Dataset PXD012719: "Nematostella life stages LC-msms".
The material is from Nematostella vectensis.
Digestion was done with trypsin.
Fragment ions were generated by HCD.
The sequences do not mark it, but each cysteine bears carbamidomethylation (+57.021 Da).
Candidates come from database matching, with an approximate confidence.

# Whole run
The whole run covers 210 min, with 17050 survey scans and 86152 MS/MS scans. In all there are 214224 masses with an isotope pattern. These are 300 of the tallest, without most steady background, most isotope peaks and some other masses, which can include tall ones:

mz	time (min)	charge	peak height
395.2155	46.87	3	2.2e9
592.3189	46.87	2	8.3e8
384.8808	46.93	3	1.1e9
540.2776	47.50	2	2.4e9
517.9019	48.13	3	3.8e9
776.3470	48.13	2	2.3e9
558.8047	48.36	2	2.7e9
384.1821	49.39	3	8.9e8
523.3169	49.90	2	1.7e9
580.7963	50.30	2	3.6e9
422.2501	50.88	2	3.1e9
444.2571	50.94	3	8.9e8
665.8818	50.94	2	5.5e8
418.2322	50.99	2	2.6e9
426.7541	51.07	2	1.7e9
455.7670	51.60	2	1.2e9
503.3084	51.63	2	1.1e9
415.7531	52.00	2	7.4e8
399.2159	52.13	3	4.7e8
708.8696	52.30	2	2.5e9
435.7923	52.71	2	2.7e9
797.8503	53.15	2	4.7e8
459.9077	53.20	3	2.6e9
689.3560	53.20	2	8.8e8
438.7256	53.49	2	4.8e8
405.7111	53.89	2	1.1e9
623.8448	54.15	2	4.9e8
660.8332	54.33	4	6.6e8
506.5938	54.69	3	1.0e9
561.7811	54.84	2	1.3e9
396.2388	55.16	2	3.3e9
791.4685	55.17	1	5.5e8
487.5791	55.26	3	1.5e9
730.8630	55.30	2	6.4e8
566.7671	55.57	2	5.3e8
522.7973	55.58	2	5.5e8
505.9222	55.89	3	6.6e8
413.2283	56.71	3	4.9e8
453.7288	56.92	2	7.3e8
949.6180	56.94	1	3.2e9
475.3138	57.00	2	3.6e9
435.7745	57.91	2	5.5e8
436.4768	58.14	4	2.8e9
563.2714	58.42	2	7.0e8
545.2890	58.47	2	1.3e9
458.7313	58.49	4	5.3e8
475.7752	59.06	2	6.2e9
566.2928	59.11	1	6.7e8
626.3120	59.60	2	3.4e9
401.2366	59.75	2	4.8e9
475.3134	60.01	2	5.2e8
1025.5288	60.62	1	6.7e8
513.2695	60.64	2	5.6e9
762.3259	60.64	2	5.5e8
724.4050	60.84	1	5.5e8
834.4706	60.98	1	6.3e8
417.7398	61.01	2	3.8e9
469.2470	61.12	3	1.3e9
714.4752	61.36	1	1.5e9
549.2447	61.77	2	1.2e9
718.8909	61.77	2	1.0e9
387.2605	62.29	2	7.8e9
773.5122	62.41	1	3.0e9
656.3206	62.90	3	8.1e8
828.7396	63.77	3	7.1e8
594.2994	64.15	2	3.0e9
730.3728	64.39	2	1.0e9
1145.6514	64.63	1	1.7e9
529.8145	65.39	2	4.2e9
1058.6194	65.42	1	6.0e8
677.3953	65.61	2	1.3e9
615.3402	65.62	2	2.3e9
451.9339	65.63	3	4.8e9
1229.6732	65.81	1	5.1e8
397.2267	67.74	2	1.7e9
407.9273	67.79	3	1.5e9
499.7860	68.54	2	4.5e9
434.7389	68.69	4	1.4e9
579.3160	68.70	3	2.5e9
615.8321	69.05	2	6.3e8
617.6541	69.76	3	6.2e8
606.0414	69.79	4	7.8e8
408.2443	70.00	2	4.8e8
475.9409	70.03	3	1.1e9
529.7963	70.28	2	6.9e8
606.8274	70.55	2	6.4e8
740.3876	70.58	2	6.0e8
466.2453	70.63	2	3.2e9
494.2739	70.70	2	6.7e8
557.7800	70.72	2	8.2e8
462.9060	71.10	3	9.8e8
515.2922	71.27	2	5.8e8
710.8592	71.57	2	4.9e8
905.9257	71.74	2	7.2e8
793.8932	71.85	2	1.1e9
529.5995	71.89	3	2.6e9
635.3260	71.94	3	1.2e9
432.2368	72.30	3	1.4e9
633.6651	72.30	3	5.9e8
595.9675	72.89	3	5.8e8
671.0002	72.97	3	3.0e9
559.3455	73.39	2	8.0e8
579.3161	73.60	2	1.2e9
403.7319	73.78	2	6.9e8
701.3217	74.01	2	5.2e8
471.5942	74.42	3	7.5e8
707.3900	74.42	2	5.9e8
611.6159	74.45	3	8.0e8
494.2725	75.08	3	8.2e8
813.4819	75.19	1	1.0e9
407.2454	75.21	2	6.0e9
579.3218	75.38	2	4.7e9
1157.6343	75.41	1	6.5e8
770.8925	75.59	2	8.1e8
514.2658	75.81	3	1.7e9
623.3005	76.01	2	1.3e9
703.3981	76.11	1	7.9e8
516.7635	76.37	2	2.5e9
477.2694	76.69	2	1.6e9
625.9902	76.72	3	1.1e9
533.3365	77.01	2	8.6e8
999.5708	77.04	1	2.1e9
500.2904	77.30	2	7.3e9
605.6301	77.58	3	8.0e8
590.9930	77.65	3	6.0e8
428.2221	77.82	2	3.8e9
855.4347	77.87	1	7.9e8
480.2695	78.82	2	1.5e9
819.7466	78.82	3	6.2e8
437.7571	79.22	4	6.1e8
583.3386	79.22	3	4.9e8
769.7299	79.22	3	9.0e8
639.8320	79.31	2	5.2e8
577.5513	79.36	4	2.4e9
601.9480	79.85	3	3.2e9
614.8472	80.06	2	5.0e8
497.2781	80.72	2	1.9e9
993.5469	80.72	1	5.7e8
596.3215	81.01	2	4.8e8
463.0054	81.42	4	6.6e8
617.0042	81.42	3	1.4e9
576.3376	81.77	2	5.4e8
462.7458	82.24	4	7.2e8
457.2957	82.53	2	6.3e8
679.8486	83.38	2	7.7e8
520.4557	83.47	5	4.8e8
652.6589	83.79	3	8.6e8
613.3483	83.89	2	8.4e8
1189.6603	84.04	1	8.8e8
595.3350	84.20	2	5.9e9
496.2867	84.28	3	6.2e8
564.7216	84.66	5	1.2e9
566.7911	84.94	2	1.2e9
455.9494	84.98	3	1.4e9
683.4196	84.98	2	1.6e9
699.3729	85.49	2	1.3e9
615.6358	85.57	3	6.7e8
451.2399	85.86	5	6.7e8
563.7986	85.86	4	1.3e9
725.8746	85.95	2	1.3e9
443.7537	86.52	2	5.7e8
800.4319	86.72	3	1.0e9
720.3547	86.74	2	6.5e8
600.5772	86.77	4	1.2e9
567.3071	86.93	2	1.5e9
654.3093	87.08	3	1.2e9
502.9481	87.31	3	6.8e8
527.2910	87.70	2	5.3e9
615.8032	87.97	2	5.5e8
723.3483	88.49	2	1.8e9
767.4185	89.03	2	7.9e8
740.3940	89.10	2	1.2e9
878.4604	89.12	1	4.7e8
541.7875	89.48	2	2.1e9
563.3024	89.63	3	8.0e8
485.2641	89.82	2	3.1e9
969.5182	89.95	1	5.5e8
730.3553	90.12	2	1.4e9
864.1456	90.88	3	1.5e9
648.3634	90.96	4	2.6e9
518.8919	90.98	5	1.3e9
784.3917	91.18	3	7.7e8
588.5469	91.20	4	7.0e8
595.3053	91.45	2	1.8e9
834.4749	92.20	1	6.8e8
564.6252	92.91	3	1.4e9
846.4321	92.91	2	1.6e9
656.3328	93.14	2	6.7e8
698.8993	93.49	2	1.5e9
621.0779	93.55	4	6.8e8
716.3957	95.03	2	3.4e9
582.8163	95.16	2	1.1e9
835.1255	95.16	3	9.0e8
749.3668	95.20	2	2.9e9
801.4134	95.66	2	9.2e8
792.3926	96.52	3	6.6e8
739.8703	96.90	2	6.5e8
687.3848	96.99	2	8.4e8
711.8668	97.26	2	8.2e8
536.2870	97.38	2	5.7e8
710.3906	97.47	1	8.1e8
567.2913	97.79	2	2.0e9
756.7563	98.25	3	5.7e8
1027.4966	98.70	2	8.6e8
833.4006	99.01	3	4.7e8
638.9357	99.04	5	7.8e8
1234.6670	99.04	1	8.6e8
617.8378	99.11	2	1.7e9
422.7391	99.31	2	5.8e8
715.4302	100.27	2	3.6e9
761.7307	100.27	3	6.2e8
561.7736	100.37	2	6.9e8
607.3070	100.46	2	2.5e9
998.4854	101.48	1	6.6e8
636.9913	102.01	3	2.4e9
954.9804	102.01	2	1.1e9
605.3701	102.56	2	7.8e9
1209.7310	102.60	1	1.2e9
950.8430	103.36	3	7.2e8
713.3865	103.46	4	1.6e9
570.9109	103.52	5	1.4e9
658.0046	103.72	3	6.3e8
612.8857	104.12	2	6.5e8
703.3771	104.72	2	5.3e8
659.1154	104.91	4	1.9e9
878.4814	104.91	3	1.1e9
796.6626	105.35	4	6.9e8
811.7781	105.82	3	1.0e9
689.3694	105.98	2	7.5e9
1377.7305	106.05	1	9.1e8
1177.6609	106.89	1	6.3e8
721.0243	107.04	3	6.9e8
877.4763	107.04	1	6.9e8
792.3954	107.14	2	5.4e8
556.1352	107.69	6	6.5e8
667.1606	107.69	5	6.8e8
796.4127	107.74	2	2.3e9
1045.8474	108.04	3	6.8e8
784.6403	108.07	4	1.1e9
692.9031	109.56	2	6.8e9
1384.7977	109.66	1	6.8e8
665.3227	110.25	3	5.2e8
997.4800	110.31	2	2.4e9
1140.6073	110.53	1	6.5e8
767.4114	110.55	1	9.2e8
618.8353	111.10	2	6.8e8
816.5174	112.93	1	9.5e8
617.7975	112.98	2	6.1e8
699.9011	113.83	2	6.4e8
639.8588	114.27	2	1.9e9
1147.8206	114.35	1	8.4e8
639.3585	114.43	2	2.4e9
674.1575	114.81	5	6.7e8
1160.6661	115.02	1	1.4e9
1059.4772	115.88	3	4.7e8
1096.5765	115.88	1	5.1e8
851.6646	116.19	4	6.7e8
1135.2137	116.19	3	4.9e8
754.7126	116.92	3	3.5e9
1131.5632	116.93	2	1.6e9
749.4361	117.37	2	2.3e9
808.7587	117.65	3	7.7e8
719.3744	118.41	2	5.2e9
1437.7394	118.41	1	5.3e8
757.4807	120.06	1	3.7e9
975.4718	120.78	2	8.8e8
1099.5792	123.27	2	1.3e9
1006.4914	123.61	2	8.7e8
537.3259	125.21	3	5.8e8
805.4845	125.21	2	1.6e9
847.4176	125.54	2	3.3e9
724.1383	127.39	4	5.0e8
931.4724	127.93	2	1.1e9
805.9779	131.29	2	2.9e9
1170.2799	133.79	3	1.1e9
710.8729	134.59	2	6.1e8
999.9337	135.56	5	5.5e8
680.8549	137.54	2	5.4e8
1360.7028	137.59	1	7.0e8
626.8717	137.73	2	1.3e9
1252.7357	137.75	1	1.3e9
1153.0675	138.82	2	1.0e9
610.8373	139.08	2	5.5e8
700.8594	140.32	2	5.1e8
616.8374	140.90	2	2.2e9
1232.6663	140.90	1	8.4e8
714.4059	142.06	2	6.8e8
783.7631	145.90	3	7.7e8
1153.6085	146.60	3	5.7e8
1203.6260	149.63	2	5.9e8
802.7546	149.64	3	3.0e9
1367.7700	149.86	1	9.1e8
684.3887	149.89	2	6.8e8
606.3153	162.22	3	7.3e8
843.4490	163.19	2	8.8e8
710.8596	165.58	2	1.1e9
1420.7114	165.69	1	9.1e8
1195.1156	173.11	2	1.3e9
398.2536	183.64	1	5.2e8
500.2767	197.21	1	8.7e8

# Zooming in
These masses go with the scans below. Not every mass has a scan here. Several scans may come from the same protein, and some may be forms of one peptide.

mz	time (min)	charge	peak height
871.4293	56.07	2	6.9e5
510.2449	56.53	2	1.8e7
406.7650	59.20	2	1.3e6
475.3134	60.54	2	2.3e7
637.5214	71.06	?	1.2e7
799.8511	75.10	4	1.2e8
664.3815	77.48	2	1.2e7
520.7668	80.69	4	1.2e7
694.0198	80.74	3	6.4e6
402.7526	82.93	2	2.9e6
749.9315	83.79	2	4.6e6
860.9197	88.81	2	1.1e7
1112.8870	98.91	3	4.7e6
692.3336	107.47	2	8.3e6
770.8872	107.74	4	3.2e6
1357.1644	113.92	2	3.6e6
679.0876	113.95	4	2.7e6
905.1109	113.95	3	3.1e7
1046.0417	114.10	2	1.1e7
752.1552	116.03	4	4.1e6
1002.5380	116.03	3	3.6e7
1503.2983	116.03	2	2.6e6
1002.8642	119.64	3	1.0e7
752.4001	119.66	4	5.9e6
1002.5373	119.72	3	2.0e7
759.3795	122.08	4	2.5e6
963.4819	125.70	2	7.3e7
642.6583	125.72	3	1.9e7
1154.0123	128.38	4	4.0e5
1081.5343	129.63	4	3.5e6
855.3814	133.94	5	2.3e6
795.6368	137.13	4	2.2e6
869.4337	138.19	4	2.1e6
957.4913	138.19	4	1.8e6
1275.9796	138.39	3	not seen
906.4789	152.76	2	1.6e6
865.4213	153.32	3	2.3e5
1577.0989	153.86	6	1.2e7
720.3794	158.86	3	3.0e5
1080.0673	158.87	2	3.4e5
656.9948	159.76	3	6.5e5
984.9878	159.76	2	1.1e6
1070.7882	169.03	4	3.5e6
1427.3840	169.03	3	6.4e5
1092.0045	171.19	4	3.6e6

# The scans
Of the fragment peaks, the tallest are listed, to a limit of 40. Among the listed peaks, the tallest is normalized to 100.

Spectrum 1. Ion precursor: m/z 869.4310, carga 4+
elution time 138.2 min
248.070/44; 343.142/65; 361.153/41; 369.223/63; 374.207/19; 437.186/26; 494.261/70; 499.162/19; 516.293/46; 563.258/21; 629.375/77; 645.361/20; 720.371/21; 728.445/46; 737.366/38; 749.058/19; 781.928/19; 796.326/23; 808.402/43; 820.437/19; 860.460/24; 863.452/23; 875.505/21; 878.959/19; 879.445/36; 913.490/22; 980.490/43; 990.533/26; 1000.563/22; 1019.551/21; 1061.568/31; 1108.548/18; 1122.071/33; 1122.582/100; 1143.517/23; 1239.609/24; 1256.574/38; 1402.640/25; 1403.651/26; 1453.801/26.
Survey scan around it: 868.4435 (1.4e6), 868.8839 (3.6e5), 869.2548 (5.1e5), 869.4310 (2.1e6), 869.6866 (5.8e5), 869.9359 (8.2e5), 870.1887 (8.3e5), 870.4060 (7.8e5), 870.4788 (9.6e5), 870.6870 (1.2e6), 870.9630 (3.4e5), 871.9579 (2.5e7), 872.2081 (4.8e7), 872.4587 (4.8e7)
Peptide candidates:
1. DHMDPSIFTVLTCQSNKPGTAIADFVIFPPR, strong
Annotation:
  369.223 y3
  516.293 y4
  629.375 y5
  728.445 y6
  875.505 y7
  990.533 y8
  1061.568 y9
  499.162 b4
  796.326 b7
  1143.517 b10
  1256.574 b11
  563.258 b10-18^2
  645.361 int. PSIFTV

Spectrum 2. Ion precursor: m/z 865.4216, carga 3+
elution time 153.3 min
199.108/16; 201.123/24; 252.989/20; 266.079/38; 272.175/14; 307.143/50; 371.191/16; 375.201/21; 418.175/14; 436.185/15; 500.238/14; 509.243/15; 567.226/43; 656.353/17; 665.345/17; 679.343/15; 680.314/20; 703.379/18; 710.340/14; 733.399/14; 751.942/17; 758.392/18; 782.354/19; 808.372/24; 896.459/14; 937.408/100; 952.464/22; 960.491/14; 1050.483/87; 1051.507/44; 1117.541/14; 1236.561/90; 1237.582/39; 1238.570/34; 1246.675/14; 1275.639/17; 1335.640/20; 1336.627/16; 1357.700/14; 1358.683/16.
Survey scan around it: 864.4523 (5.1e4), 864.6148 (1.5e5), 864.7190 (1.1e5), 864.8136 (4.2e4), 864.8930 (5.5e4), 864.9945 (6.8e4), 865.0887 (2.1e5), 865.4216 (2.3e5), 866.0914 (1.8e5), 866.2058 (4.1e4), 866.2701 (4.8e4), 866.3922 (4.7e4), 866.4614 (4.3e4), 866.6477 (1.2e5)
Peptide candidates:
1. (carb)-VDDKTTAKDLEVWIEQLMECK, weak
2. VDDKTTAK(carb)DLEVWIEQLMECK, very weak
3. VDDK(carb)TTAKDLEVWIEQLMECK, very weak
Positional isomers that this scan does not fully resolve.
Annotation (top candidate):
  307.143 y2
  436.185 y3
  567.226 y4
  680.314 y5
  808.372 y6
  937.408 y7
  1050.483 y8
  1236.561 y9
  1335.640 y10
  509.243 b9^2
  1358.683 b12
  418.175 y3-18
  500.238 b9-18^2
  371.191 int. IEQ

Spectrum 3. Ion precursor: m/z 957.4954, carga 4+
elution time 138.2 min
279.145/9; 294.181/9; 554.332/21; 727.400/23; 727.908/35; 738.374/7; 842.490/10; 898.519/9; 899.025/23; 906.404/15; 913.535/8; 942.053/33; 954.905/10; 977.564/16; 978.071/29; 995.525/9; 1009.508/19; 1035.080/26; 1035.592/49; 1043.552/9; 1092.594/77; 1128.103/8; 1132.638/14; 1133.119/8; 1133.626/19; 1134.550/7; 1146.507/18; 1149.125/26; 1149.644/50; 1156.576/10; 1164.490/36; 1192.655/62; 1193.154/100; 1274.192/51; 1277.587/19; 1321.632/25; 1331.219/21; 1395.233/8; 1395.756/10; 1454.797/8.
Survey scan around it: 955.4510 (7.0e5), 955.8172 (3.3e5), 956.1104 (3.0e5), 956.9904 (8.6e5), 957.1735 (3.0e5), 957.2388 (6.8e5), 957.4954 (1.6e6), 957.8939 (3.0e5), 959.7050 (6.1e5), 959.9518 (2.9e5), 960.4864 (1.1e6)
Peptide candidates:
1. GFGCTGVQVEEIYSLDDASLENLRPVHGIIFLFK with an M+3 precursor, strong
Annotation:
  294.181 y2
  554.332 y4
  898.519 y15^2
  942.053 y16^2
  977.564 y17^2
  1035.080 y18^2
  1092.594 y19^2
  1149.125 y20^2
  1192.655 y21^2
  1274.192 y22^2
  1395.233 y24^2
  906.404 b9
  1164.490 b11
  1277.587 b12
  1146.507 b11-18
  899.025 y15^2 M+1
  978.071 y17^2 M+1
  1193.154 y21^2 M+1

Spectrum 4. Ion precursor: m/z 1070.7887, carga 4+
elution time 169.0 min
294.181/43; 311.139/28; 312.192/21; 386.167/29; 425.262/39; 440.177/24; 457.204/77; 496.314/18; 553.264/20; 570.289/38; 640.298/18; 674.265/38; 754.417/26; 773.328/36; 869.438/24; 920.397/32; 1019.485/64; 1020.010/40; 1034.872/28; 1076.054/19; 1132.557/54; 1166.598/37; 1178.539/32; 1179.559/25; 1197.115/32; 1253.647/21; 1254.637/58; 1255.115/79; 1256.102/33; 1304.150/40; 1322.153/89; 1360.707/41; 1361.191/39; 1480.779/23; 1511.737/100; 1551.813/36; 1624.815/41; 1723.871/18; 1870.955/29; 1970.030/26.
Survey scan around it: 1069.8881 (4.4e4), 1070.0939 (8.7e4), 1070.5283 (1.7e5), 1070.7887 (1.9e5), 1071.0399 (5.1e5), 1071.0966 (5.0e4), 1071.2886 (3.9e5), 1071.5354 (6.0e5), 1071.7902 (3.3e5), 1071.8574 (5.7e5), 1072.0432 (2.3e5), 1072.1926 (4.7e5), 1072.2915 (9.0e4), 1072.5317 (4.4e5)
Peptide candidates:
1. YFTDLFDYLPLTALVDNQIFCLHGGLSPSIDTLDHIR, strong
Annotation:
  425.262 y3
  754.417 y6
  869.438 y7
  1253.647 y11
  1480.779 y14
  1076.054 y19^2
  1197.115 y21^2
  1254.637 y22^2
  1304.150 y23^2
  1360.707 y24^2
  1551.813 y28^2
  1034.872 y28^3
  311.139 b2
  640.298 b5
  1178.539 b9
  1870.955 b33^2
  294.181 int. PLT-18
  312.192 int. PLT
  457.204 int. VDNQ
  496.314 int. PLTAL

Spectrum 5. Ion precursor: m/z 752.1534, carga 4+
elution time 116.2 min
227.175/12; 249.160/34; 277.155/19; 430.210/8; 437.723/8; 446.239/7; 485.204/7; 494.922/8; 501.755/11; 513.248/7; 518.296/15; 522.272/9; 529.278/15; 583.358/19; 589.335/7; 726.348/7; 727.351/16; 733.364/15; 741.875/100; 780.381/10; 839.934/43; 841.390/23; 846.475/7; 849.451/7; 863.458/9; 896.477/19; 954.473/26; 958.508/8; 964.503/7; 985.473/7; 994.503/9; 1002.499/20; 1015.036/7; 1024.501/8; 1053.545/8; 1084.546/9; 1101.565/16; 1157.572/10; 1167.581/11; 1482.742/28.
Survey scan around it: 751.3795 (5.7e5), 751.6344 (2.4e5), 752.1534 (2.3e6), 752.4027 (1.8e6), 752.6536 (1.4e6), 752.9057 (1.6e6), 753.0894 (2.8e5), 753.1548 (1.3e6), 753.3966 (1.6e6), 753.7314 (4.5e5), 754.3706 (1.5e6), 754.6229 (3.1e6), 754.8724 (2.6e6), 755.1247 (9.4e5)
Peptide candidates:
1. YIAGLAGNNQVILPVPAFNVINGGSHAGNK, strong
Annotation:
  727.351 y8
  841.390 y9
  954.473 y10
  1053.545 y11
  1167.581 y12
  1482.742 y15
  741.875 y15^2
  494.922 y15^3
  839.934 y17^2
  896.477 y18^2
  277.155 b2
  518.296 b5
  589.335 b6
  1002.499 b10
  1101.565 b11
  733.364 y15-17^2
  985.473 b10-17
  1084.546 b11-17
  249.160 a2
  227.175 int. IL
  430.210 int. PAFN
  529.278 int. PAFNV

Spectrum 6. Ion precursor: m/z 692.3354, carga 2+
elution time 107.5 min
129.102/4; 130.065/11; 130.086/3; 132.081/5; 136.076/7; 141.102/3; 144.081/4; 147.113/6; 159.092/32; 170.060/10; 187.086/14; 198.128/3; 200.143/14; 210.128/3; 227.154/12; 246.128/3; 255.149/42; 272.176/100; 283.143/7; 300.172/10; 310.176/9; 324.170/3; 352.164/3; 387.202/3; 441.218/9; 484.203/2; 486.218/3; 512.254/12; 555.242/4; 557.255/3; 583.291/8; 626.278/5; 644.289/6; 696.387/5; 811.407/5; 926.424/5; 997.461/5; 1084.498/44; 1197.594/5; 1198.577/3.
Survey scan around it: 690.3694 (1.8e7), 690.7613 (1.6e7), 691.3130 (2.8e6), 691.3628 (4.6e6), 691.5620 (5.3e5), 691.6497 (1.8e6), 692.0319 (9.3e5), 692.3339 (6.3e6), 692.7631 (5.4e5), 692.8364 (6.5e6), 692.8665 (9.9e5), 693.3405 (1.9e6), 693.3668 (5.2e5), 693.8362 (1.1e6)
Peptide candidates:
1. WISADDLAAMYK, very strong
Annotation:
  147.113 y1
  310.176 y2
  441.218 y3
  512.254 y4
  583.291 y5
  696.387 y6
  811.407 y7
  926.424 y8
  997.461 y9
  1084.498 y10
  1197.594 y11
  300.172 b2
  387.202 b3
  129.102 y1-18
  130.086 y1-17
  272.176 a2
  136.076 Imm-Y
  159.092 Imm-W

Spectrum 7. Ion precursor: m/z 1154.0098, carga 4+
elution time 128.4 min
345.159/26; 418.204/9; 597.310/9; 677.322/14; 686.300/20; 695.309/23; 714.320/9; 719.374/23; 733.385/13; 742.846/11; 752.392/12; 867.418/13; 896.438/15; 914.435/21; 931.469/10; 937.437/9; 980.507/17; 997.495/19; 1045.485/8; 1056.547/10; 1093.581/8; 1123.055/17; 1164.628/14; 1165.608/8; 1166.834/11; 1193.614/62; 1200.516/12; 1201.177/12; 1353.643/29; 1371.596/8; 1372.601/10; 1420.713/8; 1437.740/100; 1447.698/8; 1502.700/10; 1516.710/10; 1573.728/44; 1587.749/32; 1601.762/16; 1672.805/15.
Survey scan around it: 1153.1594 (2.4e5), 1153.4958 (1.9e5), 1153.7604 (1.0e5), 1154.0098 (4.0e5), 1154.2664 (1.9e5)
Peptide candidates: no peptide assigned

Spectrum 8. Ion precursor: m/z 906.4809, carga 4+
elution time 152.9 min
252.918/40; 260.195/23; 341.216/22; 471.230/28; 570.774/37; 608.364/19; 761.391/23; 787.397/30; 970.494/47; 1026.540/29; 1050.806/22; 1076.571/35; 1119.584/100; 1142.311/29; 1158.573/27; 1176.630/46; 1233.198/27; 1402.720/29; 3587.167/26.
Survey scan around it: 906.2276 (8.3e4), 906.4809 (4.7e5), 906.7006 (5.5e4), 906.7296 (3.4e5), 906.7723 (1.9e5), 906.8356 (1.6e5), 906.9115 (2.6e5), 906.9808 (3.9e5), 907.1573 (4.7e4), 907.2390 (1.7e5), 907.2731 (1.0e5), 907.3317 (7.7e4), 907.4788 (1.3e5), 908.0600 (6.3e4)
Peptide candidates:
1. QVITNACATQAILSVLLN(deam)TAHPDIDLGPNLSSFK, very weak
2. QVITNACATQAILSVLLNTAHPDIDLGPNLSSFK with an M+1 precursor, very weak
The extra dalton could be deamidation or an isotope peak.
Annotation (top candidate):
  1402.720 y13
  970.494 y18^2
  1076.571 y20^2
  1176.630 y22^2
  341.216 b3
  1158.573 b11
  761.391 y14-18^2

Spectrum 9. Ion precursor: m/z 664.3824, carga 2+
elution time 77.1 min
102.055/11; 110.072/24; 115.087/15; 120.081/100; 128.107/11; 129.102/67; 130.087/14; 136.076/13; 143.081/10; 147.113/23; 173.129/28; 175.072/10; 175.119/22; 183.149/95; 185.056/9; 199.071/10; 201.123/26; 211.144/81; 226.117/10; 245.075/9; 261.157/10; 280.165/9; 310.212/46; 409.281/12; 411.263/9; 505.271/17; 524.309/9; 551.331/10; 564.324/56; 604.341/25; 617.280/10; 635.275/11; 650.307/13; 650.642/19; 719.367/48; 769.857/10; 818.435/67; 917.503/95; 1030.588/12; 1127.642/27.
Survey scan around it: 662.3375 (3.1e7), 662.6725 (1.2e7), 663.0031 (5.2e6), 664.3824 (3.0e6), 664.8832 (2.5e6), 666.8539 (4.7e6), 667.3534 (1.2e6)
Peptide candidates:
1. VTPIVVDVTQTR, very strong
Annotation:
  175.119 y1
  505.271 y4
  604.341 y5
  719.367 y6
  818.435 y7
  917.503 y8
  1030.588 y9
  1127.642 y10
  564.324 y10^2
  201.123 b2
  411.263 b4
  280.165 b3-18
  173.129 a2
  183.149 int. PI-28
  211.144 int. PI
  310.212 int. PIV
  409.281 int. PIVV
  524.309 int. PIVVD

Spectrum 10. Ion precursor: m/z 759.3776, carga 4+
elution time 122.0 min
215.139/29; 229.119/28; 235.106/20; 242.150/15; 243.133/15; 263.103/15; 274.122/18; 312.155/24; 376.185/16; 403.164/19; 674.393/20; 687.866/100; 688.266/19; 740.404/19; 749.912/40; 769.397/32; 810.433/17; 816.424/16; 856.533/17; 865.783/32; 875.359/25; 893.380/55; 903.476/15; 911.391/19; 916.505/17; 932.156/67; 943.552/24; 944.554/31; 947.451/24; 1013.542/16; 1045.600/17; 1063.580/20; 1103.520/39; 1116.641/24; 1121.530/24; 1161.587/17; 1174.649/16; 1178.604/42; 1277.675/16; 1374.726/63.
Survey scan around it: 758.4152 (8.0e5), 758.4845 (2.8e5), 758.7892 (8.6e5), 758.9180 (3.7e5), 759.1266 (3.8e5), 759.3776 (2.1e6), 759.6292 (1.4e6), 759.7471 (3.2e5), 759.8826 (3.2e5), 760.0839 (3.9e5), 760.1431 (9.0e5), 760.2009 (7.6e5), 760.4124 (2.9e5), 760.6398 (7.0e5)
Peptide candidates: not identified

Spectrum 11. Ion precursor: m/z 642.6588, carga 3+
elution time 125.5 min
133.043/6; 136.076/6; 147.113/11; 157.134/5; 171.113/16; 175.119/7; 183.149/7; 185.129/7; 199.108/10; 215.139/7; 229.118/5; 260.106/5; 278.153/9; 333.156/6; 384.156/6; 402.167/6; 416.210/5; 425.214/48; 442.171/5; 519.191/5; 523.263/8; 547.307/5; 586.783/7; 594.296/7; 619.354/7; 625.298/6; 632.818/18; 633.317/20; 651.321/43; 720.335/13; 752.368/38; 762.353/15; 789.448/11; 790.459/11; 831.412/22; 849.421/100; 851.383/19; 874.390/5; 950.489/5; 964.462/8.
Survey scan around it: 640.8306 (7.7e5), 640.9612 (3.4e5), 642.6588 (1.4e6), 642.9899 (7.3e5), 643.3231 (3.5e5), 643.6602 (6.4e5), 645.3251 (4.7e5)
Peptide candidates:
1. LAMQEFMLLPTGASNFR, very strong
Annotation:
  175.119 y1
  523.263 y4
  594.296 y5
  651.321 y6
  752.368 y7
  849.421 y8
  425.214 y8^2
  185.129 b2
  720.335 b6
  851.383 b7
  964.462 b8
  831.412 y8-18
  416.210 y8-18^2
  157.134 a2
  171.113 int. PT-28
  199.108 int. PT
  260.106 int. MQ

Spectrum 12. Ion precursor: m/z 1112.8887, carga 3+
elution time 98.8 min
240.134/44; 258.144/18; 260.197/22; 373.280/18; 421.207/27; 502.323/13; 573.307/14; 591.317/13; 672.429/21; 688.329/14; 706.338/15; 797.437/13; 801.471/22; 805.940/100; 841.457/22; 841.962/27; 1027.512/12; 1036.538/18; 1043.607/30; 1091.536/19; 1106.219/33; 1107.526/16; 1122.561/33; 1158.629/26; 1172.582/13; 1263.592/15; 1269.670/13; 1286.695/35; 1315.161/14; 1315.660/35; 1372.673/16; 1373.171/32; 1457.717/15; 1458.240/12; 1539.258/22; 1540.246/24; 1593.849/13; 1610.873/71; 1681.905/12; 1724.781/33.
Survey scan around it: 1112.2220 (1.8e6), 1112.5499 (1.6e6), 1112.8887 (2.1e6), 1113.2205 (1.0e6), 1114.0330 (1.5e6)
Peptide candidates:
1. EKYGIDATNVGDEGGFAPNIQDNKEGLELLK with an M+2 precursor, very strong
Annotation:
  260.197 y2
  373.280 y3
  502.323 y4
  672.429 y6
  801.471 y7
  1043.607 y9
  1158.629 y10
  1286.695 y11
  1610.873 y14
  805.940 y14^2
  1681.905 y15
  841.457 y15^2
  1036.538 y19^2
  1122.561 y21^2
  1315.161 y25^2
  1372.673 y26^2
  1457.717 y28^2
  1539.258 y29^2
  258.144 b2
  421.207 b3
  591.317 b5
  706.338 b6
  1091.536 b10
  1263.592 b12
  1724.781 b17
  1269.670 y11-17
  1593.849 y14-17
  797.437 y14-17^2
  240.134 b2-18
  573.307 b5-18
  688.329 b6-18
  1106.219 precursor-18^3
  841.962 y15^2 M+1
  1315.660 y25^2 M+1
  1373.171 y26^2 M+1

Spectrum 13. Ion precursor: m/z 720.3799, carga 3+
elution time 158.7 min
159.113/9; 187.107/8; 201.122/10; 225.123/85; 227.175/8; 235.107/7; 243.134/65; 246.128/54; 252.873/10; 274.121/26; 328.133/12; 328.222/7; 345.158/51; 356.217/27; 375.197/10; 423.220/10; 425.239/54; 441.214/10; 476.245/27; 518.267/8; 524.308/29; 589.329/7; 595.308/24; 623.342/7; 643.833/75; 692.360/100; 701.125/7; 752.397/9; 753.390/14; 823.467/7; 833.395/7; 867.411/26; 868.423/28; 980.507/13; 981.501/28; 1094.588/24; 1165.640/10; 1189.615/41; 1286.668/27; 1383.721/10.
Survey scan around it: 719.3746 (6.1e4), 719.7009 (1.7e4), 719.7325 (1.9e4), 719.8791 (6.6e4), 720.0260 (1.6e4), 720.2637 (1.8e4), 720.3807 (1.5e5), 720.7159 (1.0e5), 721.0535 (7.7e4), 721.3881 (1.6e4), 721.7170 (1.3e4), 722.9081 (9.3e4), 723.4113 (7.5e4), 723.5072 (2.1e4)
Peptide candidates:
1. (ac)-SLLSVFSPPPGPDTVTVFEK, strong
Annotation:
  423.220 y3
  623.342 y5
  823.467 y7
  518.267 y9^2
  1189.615 y11
  595.308 y11^2
  1286.668 y12
  643.833 y12^2
  1383.721 y13
  692.360 y13^2
  243.134 b2
  356.217 b3
  225.123 b2-18
  425.239 b4-18
  524.308 b5-18
  328.222 a3
  159.113 int. SV-28
  187.107 int. SV
  201.122 int. LS
  227.175 int. LL
  235.107 int. FS
Probably mixed in: CLALLDYLTNNK, charge 2, m/z 719.37; its peaks: b2 274.121, b3 345.158, y3 375.197, y4 476.245, y5 589.329, y6 752.397, y8 980.507

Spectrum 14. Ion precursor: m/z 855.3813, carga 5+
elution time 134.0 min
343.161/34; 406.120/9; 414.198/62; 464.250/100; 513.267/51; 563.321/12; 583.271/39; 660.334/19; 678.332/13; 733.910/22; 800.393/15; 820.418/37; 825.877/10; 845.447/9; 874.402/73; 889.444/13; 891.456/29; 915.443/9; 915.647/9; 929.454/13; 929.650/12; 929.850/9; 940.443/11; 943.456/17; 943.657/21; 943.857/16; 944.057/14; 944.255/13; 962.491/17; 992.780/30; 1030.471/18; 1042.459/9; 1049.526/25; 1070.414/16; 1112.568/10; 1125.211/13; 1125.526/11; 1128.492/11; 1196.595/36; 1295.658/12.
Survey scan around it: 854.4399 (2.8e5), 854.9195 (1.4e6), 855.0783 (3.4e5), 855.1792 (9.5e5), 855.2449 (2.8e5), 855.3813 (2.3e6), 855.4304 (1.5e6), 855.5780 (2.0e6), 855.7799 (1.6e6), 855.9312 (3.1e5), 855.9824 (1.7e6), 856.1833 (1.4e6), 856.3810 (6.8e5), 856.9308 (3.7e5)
Peptide candidates:
1. NCMSEFMGLILGSYEAKEEGFMPGGASLHSMMTPHGPDR with an M+1 precursor, weak
Annotation:
  678.332 y6
  1128.492 y10
  825.877 y16^2
  874.402 y17^2
  583.271 y17^3
  992.780 y28^3
  1030.471 y29^3
  406.120 b3
  1070.414 b9

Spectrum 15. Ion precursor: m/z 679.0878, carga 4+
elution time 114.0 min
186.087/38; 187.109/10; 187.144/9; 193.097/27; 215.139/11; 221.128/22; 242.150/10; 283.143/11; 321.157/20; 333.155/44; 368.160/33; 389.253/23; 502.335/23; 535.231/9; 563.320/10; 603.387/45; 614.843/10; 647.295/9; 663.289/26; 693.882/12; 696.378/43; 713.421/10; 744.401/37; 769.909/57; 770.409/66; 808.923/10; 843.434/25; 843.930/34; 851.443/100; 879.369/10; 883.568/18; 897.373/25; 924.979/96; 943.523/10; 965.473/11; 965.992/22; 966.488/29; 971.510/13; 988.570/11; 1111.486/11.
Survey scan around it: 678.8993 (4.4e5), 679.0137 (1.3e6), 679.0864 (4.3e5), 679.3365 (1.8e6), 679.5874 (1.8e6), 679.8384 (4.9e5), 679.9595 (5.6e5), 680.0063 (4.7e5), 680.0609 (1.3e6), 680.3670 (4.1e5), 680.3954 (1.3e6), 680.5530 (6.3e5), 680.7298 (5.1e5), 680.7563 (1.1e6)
Peptide candidates:
1. GAGYTFGQDISETFNHTNGLTLITR, strong
Annotation:
  389.253 y3
  502.335 y4
  603.387 y5
  988.570 y9
  563.320 y10^2
  693.882 y12^2
  744.401 y13^2
  808.923 y14^2
  966.488 y17^2
  843.434 y22^3
  186.087 b3
  897.373 b9
  843.930 y15-17^2
  879.369 b9-18
  333.155 int. FGQ

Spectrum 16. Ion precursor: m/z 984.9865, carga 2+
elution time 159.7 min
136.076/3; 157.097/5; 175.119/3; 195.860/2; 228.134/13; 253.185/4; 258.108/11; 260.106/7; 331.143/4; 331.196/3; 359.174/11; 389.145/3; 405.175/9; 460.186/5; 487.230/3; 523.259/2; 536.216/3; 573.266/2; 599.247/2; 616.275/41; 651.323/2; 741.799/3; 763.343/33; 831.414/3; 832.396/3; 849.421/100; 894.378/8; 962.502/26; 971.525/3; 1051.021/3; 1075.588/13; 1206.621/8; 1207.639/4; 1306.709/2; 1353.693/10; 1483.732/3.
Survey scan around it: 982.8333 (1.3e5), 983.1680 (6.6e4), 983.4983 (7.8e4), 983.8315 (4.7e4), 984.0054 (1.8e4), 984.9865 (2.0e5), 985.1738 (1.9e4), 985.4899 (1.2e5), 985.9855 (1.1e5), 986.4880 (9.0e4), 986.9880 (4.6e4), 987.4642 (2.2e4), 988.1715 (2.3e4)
Relative to scan 11, the neutral mass is about 43.00 Da heavier. Shared peaks include that scan's y1, y4, y6 and y8. Shifted by that mass: that scan's b2 to 228.134, b6 to 763.343, b7 to 894.378.
Peptide candidates:
1. (carb)-LAMQEFMLLPTGASNFR, strong
Annotation:
  175.119 y1
  523.259 y4
  651.323 y6
  849.421 y8
  962.502 y9
  1075.588 y10
  1206.621 y11
  1353.693 y12
  157.097 b1
  228.134 b2
  359.174 b3
  487.230 b4
  616.275 b5
  763.343 b6
  894.378 b7
  831.414 y8-18
  832.396 y8-17
  599.247 b5-17
  258.108 int. QE
  260.106 int. MQ
  331.143 int. AMQ
  405.175 int. QEF
  460.186 int. AMQE
  536.216 int. MQEF

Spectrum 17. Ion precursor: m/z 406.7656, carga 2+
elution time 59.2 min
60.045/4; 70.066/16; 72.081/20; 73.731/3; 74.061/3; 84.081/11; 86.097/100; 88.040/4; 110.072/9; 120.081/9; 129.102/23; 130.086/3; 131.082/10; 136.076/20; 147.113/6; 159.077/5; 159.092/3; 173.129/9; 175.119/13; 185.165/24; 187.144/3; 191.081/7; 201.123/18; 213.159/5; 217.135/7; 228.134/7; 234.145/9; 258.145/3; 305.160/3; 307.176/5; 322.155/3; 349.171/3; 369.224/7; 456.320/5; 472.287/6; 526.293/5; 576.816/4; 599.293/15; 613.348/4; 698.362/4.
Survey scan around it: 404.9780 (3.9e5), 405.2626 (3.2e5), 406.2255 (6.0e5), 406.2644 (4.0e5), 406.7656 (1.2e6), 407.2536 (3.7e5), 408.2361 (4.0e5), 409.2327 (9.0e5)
Peptide candidates:
1. SAVVPVLK, strong
Annotation:
  147.113 y1
  456.320 y4
  159.077 b2
  258.145 b3
  129.102 y1-18
  130.086 y1-17
  60.045 a1
  131.082 a2
  185.165 int. VL-28
  213.159 int. VL
  70.066 Imm-P
  72.081 Imm-V
  84.081 Imm-K-17
  86.097 Imm-L/I

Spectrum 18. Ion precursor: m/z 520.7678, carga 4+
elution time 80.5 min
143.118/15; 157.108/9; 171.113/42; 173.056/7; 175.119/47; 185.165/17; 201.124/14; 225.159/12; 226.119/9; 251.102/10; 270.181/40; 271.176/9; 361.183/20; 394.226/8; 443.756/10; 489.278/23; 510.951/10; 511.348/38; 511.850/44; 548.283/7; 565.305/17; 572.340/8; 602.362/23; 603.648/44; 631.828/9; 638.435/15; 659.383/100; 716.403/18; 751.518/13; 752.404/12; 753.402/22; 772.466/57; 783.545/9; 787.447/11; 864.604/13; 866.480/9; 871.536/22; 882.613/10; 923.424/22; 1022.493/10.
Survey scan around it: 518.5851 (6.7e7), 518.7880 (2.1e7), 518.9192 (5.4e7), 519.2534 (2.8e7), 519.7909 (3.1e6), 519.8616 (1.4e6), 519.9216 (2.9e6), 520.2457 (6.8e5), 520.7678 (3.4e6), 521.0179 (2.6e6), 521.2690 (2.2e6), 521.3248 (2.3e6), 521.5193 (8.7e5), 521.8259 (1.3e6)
Peptide candidates:
1. DGVDYIRPYDVANLKGER, very strong
Annotation:
  175.119 y1
  361.183 y3
  489.278 y4
  602.362 y5
  716.403 y6
  787.447 y7
  394.226 y7^2
  443.756 y8^2
  510.951 y13^3
  565.305 y14^3
  603.648 y15^3
  173.056 b2
  157.108 y1-18
  548.283 int. DYIR
Probably mixed in: VAVIGSGLIGR, charge 2, m/z 521.33; its peaks: b2 171.113, b3 270.181, y7 659.383, y8 772.466, y9 871.536

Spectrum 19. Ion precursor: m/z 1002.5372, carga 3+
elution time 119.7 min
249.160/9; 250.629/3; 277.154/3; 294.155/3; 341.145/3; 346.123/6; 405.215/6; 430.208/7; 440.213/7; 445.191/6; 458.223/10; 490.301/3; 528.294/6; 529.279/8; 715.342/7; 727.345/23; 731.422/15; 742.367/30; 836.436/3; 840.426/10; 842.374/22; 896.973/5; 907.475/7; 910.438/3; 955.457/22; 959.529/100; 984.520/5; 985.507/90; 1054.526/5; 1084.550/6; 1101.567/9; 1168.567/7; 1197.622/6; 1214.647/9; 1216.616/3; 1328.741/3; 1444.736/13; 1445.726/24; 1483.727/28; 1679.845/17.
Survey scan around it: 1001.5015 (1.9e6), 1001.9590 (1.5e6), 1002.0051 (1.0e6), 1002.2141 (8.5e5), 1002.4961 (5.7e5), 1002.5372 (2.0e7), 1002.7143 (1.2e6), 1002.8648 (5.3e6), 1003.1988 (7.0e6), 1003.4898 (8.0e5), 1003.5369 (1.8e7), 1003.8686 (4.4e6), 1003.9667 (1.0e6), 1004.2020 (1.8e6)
The same neutral mass as scan 5, at another charge, but 3 min later. Shared peaks include that scan's b2, b11 and y8.
Peptide candidates:
1. YIAGLAGNNQVILPVPAFNVINGGSHAGNK, weak
Annotation:
  727.345 y8
  277.154 b2
  405.215 b4
  1101.567 b11
  1214.647 b12
  1197.622 b12-17
  249.160 a2

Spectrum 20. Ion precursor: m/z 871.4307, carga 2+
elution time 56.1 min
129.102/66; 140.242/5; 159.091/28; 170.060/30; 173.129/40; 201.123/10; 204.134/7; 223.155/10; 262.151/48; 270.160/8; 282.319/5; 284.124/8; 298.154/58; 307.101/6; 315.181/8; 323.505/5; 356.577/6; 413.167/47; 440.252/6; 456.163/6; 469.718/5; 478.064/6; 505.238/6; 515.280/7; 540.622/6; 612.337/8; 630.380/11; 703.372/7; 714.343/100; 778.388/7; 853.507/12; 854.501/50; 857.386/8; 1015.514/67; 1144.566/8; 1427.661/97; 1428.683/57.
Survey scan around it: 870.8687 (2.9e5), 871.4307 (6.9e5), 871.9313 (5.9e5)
Peptide candidates:
1. WKPGEEPAGSVVQDSR, strong
Annotation:
  262.151 y2
  505.238 y4
  703.372 y6
  1015.514 y10
  1144.566 y11
  1427.661 y14
  714.343 y14^2
  778.388 y15^2
  315.181 b2
  298.154 b2-17
  284.124 int. PGE
  413.167 int. PGEE
  159.091 Imm-W

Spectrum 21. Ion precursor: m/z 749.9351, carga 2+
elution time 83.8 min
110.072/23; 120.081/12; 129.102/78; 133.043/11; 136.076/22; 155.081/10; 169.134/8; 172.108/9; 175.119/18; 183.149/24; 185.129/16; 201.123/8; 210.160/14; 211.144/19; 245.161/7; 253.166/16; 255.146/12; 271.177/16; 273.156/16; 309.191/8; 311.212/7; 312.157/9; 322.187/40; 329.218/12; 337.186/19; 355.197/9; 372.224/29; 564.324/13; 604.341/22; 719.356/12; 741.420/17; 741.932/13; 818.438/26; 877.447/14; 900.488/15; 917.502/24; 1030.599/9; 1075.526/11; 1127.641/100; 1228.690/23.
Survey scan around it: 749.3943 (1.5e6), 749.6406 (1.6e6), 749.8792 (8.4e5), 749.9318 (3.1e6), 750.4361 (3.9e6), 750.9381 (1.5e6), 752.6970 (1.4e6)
Against scan 9, this peptide measures about 171.11 Da heavier. Shared peaks include that scan's y1, y5, y7, y8, y10 and y10^2. Moved by the same mass: that scan's b2 to 372.224 (b3 here).
Peptide candidates:
1. (carb)-KVTPIVVDVTQTR, strong
Annotation:
  175.119 y1
  604.341 y5
  818.438 y7
  917.502 y8
  1127.641 y10
  564.324 y10^2
  1228.690 y11
  172.108 b1
  271.177 b2
  372.224 b3
  253.166 b2-18
  355.197 b3-17
  741.420 precursor-17^2
  183.149 int. PI-28
  201.123 int. VT
  211.144 int. PI

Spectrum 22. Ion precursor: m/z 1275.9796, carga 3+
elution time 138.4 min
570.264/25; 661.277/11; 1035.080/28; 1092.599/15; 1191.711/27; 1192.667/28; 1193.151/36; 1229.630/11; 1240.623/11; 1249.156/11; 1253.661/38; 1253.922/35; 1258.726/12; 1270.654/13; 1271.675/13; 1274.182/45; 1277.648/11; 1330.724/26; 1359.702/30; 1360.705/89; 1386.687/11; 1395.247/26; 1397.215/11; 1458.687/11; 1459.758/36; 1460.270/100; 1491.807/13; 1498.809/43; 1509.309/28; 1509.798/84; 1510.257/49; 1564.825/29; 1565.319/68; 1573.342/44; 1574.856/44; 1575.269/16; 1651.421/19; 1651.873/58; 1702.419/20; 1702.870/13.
Peptide candidates:
1. GFGCTGVQVEEIYSLDDASLENLRPVHGIIFLFK with an M+2 precursor, weak
2. GFGCTGVQ(deam)VEEIYSLDDASLENLRPVHGIIFLFK with an M+1 precursor, weak
The extra dalton could be deamidation or an isotope peak.
Annotation (top candidate):
  1035.080 y18^2
  1092.599 y19^2
  1192.667 y21^2
  1274.182 y22^2
  1330.724 y23^2
  1395.247 y24^2
  1459.758 y25^2
  1509.309 y26^2
  1573.342 y27^2
  1564.825 y27-17^2
  661.277 b7-18
  1460.270 y25^2 M+1
  1509.798 y26^2 M+1
  1565.319 y27-17^2 M+1

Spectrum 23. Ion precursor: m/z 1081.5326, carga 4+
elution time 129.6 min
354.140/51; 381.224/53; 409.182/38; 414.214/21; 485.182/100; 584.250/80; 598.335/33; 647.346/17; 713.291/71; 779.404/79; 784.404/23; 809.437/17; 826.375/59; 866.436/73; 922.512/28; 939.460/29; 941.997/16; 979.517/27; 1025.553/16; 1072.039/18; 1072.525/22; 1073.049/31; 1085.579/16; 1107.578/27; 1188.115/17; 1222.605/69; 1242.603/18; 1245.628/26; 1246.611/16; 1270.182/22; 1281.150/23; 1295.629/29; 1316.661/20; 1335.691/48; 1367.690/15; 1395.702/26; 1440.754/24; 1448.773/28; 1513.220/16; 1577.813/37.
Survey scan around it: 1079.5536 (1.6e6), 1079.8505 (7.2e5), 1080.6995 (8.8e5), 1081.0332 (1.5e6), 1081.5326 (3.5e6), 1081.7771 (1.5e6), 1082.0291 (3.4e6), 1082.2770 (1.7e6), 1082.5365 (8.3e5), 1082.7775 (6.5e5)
Peptide candidates:
1. IHYIAPNIYCCGAGTAADTEYVTDLISSQIQLHSLNTGR, strong
Annotation:
  647.346 y6
  784.404 y7
  1025.553 y9
  1440.754 y13
  941.997 y17^2
  1073.049 y19^2
  1188.115 y21^2
  1281.150 y23^2
  1316.661 y24^2
  1395.702 y26^2
  1242.603 y34^3
  414.214 b3
  598.335 b5
  809.437 b7
  922.512 b8
  1085.579 b9
  1245.628 b10
  1335.691 y12-18

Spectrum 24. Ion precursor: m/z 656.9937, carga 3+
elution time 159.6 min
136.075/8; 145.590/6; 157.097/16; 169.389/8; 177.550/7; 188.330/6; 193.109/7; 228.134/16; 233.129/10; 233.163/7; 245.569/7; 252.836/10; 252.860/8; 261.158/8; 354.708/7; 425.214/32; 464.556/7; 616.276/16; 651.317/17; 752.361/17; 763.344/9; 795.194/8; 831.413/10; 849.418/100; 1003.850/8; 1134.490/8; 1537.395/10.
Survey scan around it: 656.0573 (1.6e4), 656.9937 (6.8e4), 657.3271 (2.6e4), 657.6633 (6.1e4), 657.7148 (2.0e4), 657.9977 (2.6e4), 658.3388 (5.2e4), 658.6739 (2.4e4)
Peptide candidates:
1. (carb)-LAMQEFMLLPTGASNFR, weak
Annotation:
  651.317 y6
  752.361 y7
  849.418 y8
  425.214 y8^2
  157.097 b1
  228.134 b2
  616.276 b5
  763.344 b6
  831.413 y8-18

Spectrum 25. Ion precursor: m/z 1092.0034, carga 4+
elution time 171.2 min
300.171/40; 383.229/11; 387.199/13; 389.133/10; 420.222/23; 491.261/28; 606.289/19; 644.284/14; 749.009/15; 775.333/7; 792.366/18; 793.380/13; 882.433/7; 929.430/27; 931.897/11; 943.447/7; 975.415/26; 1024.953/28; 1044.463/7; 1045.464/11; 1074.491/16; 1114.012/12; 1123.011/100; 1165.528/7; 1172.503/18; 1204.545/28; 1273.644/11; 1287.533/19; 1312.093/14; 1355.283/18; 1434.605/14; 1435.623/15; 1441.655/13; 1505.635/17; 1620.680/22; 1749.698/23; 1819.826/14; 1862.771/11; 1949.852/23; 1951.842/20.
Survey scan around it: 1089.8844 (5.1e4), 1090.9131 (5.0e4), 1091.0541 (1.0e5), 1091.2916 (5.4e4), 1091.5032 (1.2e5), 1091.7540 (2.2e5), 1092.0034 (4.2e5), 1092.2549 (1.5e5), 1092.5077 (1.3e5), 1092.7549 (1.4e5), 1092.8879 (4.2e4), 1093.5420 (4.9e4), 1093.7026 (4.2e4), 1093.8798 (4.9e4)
Peptide candidates:
1. WISADDLAAMYKDFISQYPVVSIEDAFDQDHWDAWSK with an M+2 precursor, very strong
Annotation:
  420.222 y3
  491.261 y4
  606.289 y5
  792.366 y6
  929.430 y7
  1044.463 y8
  1172.503 y9
  1287.533 y10
  644.284 y10^2
  1434.605 y11
  1505.635 y12
  1620.680 y13
  1749.698 y14
  1862.771 y15
  931.897 y15^2
  1949.852 y16
  975.415 y16^2
  1024.953 y17^2
  1123.011 y19^2
  749.009 y19^3
  1204.545 y20^2
  1312.093 y22^2
  1355.283 y35^3
  300.171 b2
  387.199 b3
  943.447 b9
  1074.491 b10
  775.333 y6-17
  1114.012 y19-18^2
  383.229 int. PVVS
  389.133 int. SADD
  1045.464 y8 M+1

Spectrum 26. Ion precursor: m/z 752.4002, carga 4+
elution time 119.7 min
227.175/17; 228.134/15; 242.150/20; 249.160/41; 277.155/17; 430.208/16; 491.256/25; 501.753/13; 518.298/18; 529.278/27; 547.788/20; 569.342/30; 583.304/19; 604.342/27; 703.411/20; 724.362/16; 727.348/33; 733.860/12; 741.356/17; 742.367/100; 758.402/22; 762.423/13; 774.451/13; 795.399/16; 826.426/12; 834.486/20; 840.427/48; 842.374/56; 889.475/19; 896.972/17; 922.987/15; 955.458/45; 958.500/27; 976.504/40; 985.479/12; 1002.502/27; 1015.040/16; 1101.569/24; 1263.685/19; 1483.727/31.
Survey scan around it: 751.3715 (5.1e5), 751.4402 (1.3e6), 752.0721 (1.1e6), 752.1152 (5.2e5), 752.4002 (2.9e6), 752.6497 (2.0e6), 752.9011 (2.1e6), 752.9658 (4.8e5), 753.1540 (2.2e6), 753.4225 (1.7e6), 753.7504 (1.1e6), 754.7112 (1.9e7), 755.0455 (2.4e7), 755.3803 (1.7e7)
Compared with scan 5, the neutral mass is about 0.99 Da heavier. The peaks in common include that scan's b2, b5, b10, b11 and y8. Shifted by that mass, divided by the ion's charge: that scan's y9 to 842.374, y10 to 955.458, y15 to 1483.727, y15^2 to 742.367, y17^2 to 840.427.
Peptide candidates:
1. YIAGLAGNNQVILPVPAFNVIN(deam)GGSHAGNK, strong
Annotation:
  727.348 y8
  842.374 y9
  955.458 y10
  1483.727 y15
  742.367 y15^2
  840.427 y17^2
  896.972 y18^2
  277.155 b2
  518.298 b5
  1002.502 b10
  1101.569 b11
  733.860 y15-17^2
  985.479 b10-17
  249.160 a2
  227.175 int. IL
  228.134 int. QV
  242.150 int. IAG
  430.208 int. PAFN
  529.278 int. PAFNV

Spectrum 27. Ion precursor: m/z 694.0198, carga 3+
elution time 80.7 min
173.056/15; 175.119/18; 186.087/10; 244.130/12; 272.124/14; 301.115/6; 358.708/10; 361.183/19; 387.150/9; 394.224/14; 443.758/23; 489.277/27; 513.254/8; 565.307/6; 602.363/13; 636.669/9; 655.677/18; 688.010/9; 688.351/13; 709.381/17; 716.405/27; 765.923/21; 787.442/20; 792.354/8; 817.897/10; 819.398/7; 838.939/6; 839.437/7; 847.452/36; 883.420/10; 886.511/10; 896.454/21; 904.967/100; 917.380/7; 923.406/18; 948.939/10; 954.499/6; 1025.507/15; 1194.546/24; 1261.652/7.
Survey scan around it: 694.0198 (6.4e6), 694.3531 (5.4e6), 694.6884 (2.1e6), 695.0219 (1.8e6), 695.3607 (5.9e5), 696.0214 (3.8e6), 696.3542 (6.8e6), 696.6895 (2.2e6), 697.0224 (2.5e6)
The same neutral mass as scan 18, at another charge and at about the same time. Recurring here: that scan's y1, y3, y4, y5, y6, y7, y7^2 and y8^2.
Peptide candidates:
1. DGVDYIRPYDVANLKGER, very strong
Annotation:
  175.119 y1
  361.183 y3
  489.277 y4
  602.363 y5
  716.405 y6
  358.708 y6^2
  787.442 y7
  394.224 y7^2
  886.511 y8
  443.758 y8^2
  1261.652 y11
  709.381 y12^2
  765.923 y13^2
  847.452 y14^2
  904.967 y15^2
  954.499 y16^2
  636.669 y16^3
  655.677 y17^3
  173.056 b2
  272.124 b3
  387.150 b4
  819.398 b7
  1194.546 b10
  838.939 y14-17^2
  896.454 y15-17^2
  244.130 a3
  688.010 precursor-18^3
  688.351 precursor-17^3
  186.087 int. AN
  839.437 y14-17^2 M+1

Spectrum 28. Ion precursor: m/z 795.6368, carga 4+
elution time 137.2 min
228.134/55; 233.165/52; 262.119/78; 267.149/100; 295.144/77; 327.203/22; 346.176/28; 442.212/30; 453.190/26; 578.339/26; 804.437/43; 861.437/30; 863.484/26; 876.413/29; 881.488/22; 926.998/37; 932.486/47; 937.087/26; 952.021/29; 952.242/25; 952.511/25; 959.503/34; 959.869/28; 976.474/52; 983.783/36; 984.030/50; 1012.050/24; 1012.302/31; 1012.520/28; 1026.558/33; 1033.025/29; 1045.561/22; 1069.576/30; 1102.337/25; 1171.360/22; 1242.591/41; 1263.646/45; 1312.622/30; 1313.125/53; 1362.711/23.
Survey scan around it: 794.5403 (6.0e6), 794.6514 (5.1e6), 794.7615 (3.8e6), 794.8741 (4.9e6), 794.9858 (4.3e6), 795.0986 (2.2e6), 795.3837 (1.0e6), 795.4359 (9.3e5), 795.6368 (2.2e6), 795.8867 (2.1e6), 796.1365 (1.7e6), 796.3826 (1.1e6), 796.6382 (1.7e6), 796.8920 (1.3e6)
Peptide candidates:
1. FFFISDDELLSILGSHDPTCVQEHMIK with an M+1 precursor, strong
Annotation:
  1242.591 y10
  876.413 y15^2
  976.474 y17^2
  1033.025 y18^2
  1312.622 y23^2
  295.144 b2
  442.212 b3
  267.149 a2
  1313.125 y23^2 M+1

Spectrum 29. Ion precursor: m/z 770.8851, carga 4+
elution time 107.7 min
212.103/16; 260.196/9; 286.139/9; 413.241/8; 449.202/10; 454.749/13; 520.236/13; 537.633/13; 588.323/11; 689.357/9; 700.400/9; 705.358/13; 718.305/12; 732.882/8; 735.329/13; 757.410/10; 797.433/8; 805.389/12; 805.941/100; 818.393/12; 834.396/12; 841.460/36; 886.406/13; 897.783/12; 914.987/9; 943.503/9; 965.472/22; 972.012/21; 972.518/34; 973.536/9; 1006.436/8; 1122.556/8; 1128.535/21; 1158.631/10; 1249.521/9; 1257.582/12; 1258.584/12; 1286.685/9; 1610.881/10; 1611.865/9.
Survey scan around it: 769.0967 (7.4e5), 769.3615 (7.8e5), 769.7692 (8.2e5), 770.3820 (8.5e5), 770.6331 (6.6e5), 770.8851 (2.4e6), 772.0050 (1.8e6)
Peptide candidates:
1. YGIDATNVGDEGGFAPNIQDNKEGLELLK with an M+3 precursor, very strong
Annotation:
  260.196 y2
  1158.631 y10
  1286.685 y11
  700.400 y12^2
  757.410 y13^2
  1610.881 y14
  805.941 y14^2
  537.633 y14^3
  841.460 y15^2
  914.987 y16^2
  943.503 y17^2
  972.012 y18^2
  1122.556 y21^2
  449.202 b4
  520.236 b5
  735.329 b7
  834.396 b8
  1006.436 b10
  1249.521 b13
  797.433 y14-17^2
  718.305 b7-17
  212.103 int. PN
  286.139 int. GID
  413.241 int. GLEL
  972.518 y18^2 M+1

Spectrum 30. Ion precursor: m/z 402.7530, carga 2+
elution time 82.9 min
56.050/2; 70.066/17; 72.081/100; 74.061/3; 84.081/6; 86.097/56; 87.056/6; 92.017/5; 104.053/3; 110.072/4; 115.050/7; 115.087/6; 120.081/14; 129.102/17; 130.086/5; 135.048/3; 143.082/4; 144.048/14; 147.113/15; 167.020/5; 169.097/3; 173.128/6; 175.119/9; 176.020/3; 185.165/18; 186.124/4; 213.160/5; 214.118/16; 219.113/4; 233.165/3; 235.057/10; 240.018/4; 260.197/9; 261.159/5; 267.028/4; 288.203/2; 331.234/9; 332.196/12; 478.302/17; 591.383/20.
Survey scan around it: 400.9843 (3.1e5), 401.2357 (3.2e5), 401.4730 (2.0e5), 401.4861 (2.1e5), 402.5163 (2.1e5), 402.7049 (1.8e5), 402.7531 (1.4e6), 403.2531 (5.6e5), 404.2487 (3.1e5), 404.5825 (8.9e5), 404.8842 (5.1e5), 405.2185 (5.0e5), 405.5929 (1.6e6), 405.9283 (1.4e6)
Peptide candidates:
1. NLVFLAK, very weak
2. NVLFLAK, very weak
The peaks leave doubt about the order of one residue pair.
Annotation (top candidate):
  147.113 y1
  331.234 y3
  478.302 y4
  129.102 y1-18
  130.086 y1-17
  87.056 a1
  185.165 int. LV-28
  213.160 int. LV
  233.165 int. FL-28
  261.159 int. FL
  332.196 int. FLA
  72.081 Imm-V
  84.081 Imm-K-17
  86.097 Imm-L/I
  120.081 Imm-F

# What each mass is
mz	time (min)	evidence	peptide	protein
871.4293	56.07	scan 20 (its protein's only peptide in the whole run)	WKPGEEPAGSVVQDSR	ubiquitinyl hydrolase 1 (A7SNS9) (rests on one peptide)
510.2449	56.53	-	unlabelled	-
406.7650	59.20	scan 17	SAVVPVLK	Aladin seven-bladed propeller domain-containing protein (A7RYA9)
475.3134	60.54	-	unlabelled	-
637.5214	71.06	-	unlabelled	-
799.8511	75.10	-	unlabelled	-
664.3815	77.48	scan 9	VTPIVVDVTQTR	Proteasome subunit beta (A7SQB6)
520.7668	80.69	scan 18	DGVDYIRPYDVANLKGER	Proteasome subunit beta (A7SQB6)
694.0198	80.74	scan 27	DGVDYIRPYDVANLKGER	Proteasome subunit beta (A7SQB6)
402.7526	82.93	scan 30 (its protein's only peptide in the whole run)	NLVFLAK (only a guess)	Small subunit processome component 20 homolog (A7SSN7), if the peptide is right (rests on one peptide)
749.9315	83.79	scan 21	(carb)-KVTPIVVDVTQTR	Proteasome subunit beta (A7SQB6)
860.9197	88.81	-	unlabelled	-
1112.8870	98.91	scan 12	EKYGIDATNVGDEGGFAPNIQDNKEGLELLK with an M+2 precursor	Enolase (A7S5Z0)
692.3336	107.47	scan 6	WISADDLAAMYK	Enolase (A7S5Z0)
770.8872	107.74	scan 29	YGIDATNVGDEGGFAPNIQDNKEGLELLK with an M+3 precursor	Enolase (A7S5Z0)
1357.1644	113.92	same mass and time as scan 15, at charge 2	GAGYTFGQDISETFNHTNGLTLITR	Serine/threonine-protein phosphatase (A7T2Q5)
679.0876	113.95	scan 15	GAGYTFGQDISETFNHTNGLTLITR	Serine/threonine-protein phosphatase (A7T2Q5)
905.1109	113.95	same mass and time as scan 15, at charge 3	GAGYTFGQDISETFNHTNGLTLITR	Serine/threonine-protein phosphatase (A7T2Q5)
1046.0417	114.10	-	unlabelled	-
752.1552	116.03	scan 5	YIAGLAGNNQVILPVPAFNVINGGSHAGNK	Enolase (A7S5Z0)
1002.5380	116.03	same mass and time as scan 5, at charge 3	YIAGLAGNNQVILPVPAFNVINGGSHAGNK	Enolase (A7S5Z0)
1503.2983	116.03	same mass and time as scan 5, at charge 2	YIAGLAGNNQVILPVPAFNVINGGSHAGNK	Enolase (A7S5Z0)
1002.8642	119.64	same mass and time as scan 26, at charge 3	YIAGLAGNNQVILPVPAFNVIN(deam)GGSHAGNK	Enolase (A7S5Z0)
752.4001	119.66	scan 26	YIAGLAGNNQVILPVPAFNVIN(deam)GGSHAGNK	Enolase (A7S5Z0)
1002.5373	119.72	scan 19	YIAGLAGNNQVILPVPAFNVINGGSHAGNK (uncertain)	Enolase (A7S5Z0), if the peptide is right
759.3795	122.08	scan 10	unlabelled	-
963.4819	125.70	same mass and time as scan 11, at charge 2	LAMQEFMLLPTGASNFR	Enolase (A7S5Z0)
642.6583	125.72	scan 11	LAMQEFMLLPTGASNFR	Enolase (A7S5Z0)
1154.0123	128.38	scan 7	unlabelled	-
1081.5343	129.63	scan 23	IHYIAPNIYCCGAGTAADTEYVTDLISSQIQLHSLNTGR	Proteasome subunit beta (A7SQB6)
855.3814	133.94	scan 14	NCMSEFMGLILGSYEAKEEGFMPGGASLHSMMTPHGPDR with an M+1 precursor (uncertain)	Homogentisate 1,2-dioxygenase (A7RPG9), if the peptide is right
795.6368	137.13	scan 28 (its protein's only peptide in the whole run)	FFFISDDELLSILGSHDPTCVQEHMIK with an M+1 precursor	AAA+ ATPase domain-containing protein (A7SK91) (rests on one peptide)
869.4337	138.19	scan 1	DHMDPSIFTVLTCQSNKPGTAIADFVIFPPR	Homogentisate 1,2-dioxygenase (A7RPG9)
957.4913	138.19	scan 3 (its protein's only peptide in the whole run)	GFGCTGVQVEEIYSLDDASLENLRPVHGIIFLFK with an M+3 precursor	ubiquitinyl hydrolase 1 (A7SNS9) (rests on one peptide)
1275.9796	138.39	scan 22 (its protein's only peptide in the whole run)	GFGCTGVQVEEIYSLDDASLENLRPVHGIIFLFK with an M+2 precursor (uncertain)	ubiquitinyl hydrolase 1 (A7SNS9) (rests on one peptide)
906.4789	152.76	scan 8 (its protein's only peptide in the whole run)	QVITNACATQAILSVLLN(deam)TAHPDIDLGPNLSSFK (only a guess)	ubiquitinyl hydrolase 1 (A7SNS9), if the peptide is right (rests on one peptide)
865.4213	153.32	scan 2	(carb)-VDDKTTAKDLEVWIEQLMECK (only a guess)	Serine/threonine-protein phosphatase (A7T2Q5), if the peptide is right
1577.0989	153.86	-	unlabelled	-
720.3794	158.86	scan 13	(ac)-SLLSVFSPPPGPDTVTVFEK	Aladin seven-bladed propeller domain-containing protein (A7RYA9)
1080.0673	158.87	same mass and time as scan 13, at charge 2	(ac)-SLLSVFSPPPGPDTVTVFEK	Aladin seven-bladed propeller domain-containing protein (A7RYA9)
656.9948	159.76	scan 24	(carb)-LAMQEFMLLPTGASNFR (only a guess)	Enolase (A7S5Z0), if the peptide is right
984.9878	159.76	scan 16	(carb)-LAMQEFMLLPTGASNFR	Enolase (A7S5Z0)
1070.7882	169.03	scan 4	YFTDLFDYLPLTALVDNQIFCLHGGLSPSIDTLDHIR	Serine/threonine-protein phosphatase (A7T2Q5)
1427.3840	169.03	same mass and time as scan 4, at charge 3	YFTDLFDYLPLTALVDNQIFCLHGGLSPSIDTLDHIR	Serine/threonine-protein phosphatase (A7T2Q5)
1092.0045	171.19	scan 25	WISADDLAAMYKDFISQYPVVSIEDAFDQDHWDAWSK with an M+2 precursor	Enolase (A7S5Z0)

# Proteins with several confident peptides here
- Scans 3, 20 and 22: 2 peptides of ubiquitinyl hydrolase 1 (NEMVEDRAFT_v1g125202, A7SNS9). These scans cover residues 23-72 of its 144 residues. Scan 8 may belong here too.
- Scans 4 and 15: 2 peptides of Serine/threonine-protein phosphatase (NEMVEDRAFT_v1g195622, A7T2Q5). These scans cover residues 146-182 and 216-240 of its 310 residues. Scan 2 may belong here too.
- Scans 5, 6, 11, 12, 16, 25, 26 and 29: 6 peptides of Enolase (NEMVEDRAFT_v1g229475, A7S5Z0). These scans cover residues 133-179, 198-228 and 271-307 of its 434 residues. Scans 19 and 24 may belong here too.
- Scans 9, 18, 21, 23 and 27: 4 peptides of Proteasome subunit beta (NEMVEDRAFT_v1g127396, A7SQB6). These scans cover residues 50-88, 197-214 and 231-243 of its 249 residues.
- Scans 13 and 17: 2 peptides of Aladin seven-bladed propeller domain-containing protein (NEMVEDRAFT_v1g183365, A7RYA9). These scans cover residues 2-21 and 187-194 of its 447 residues.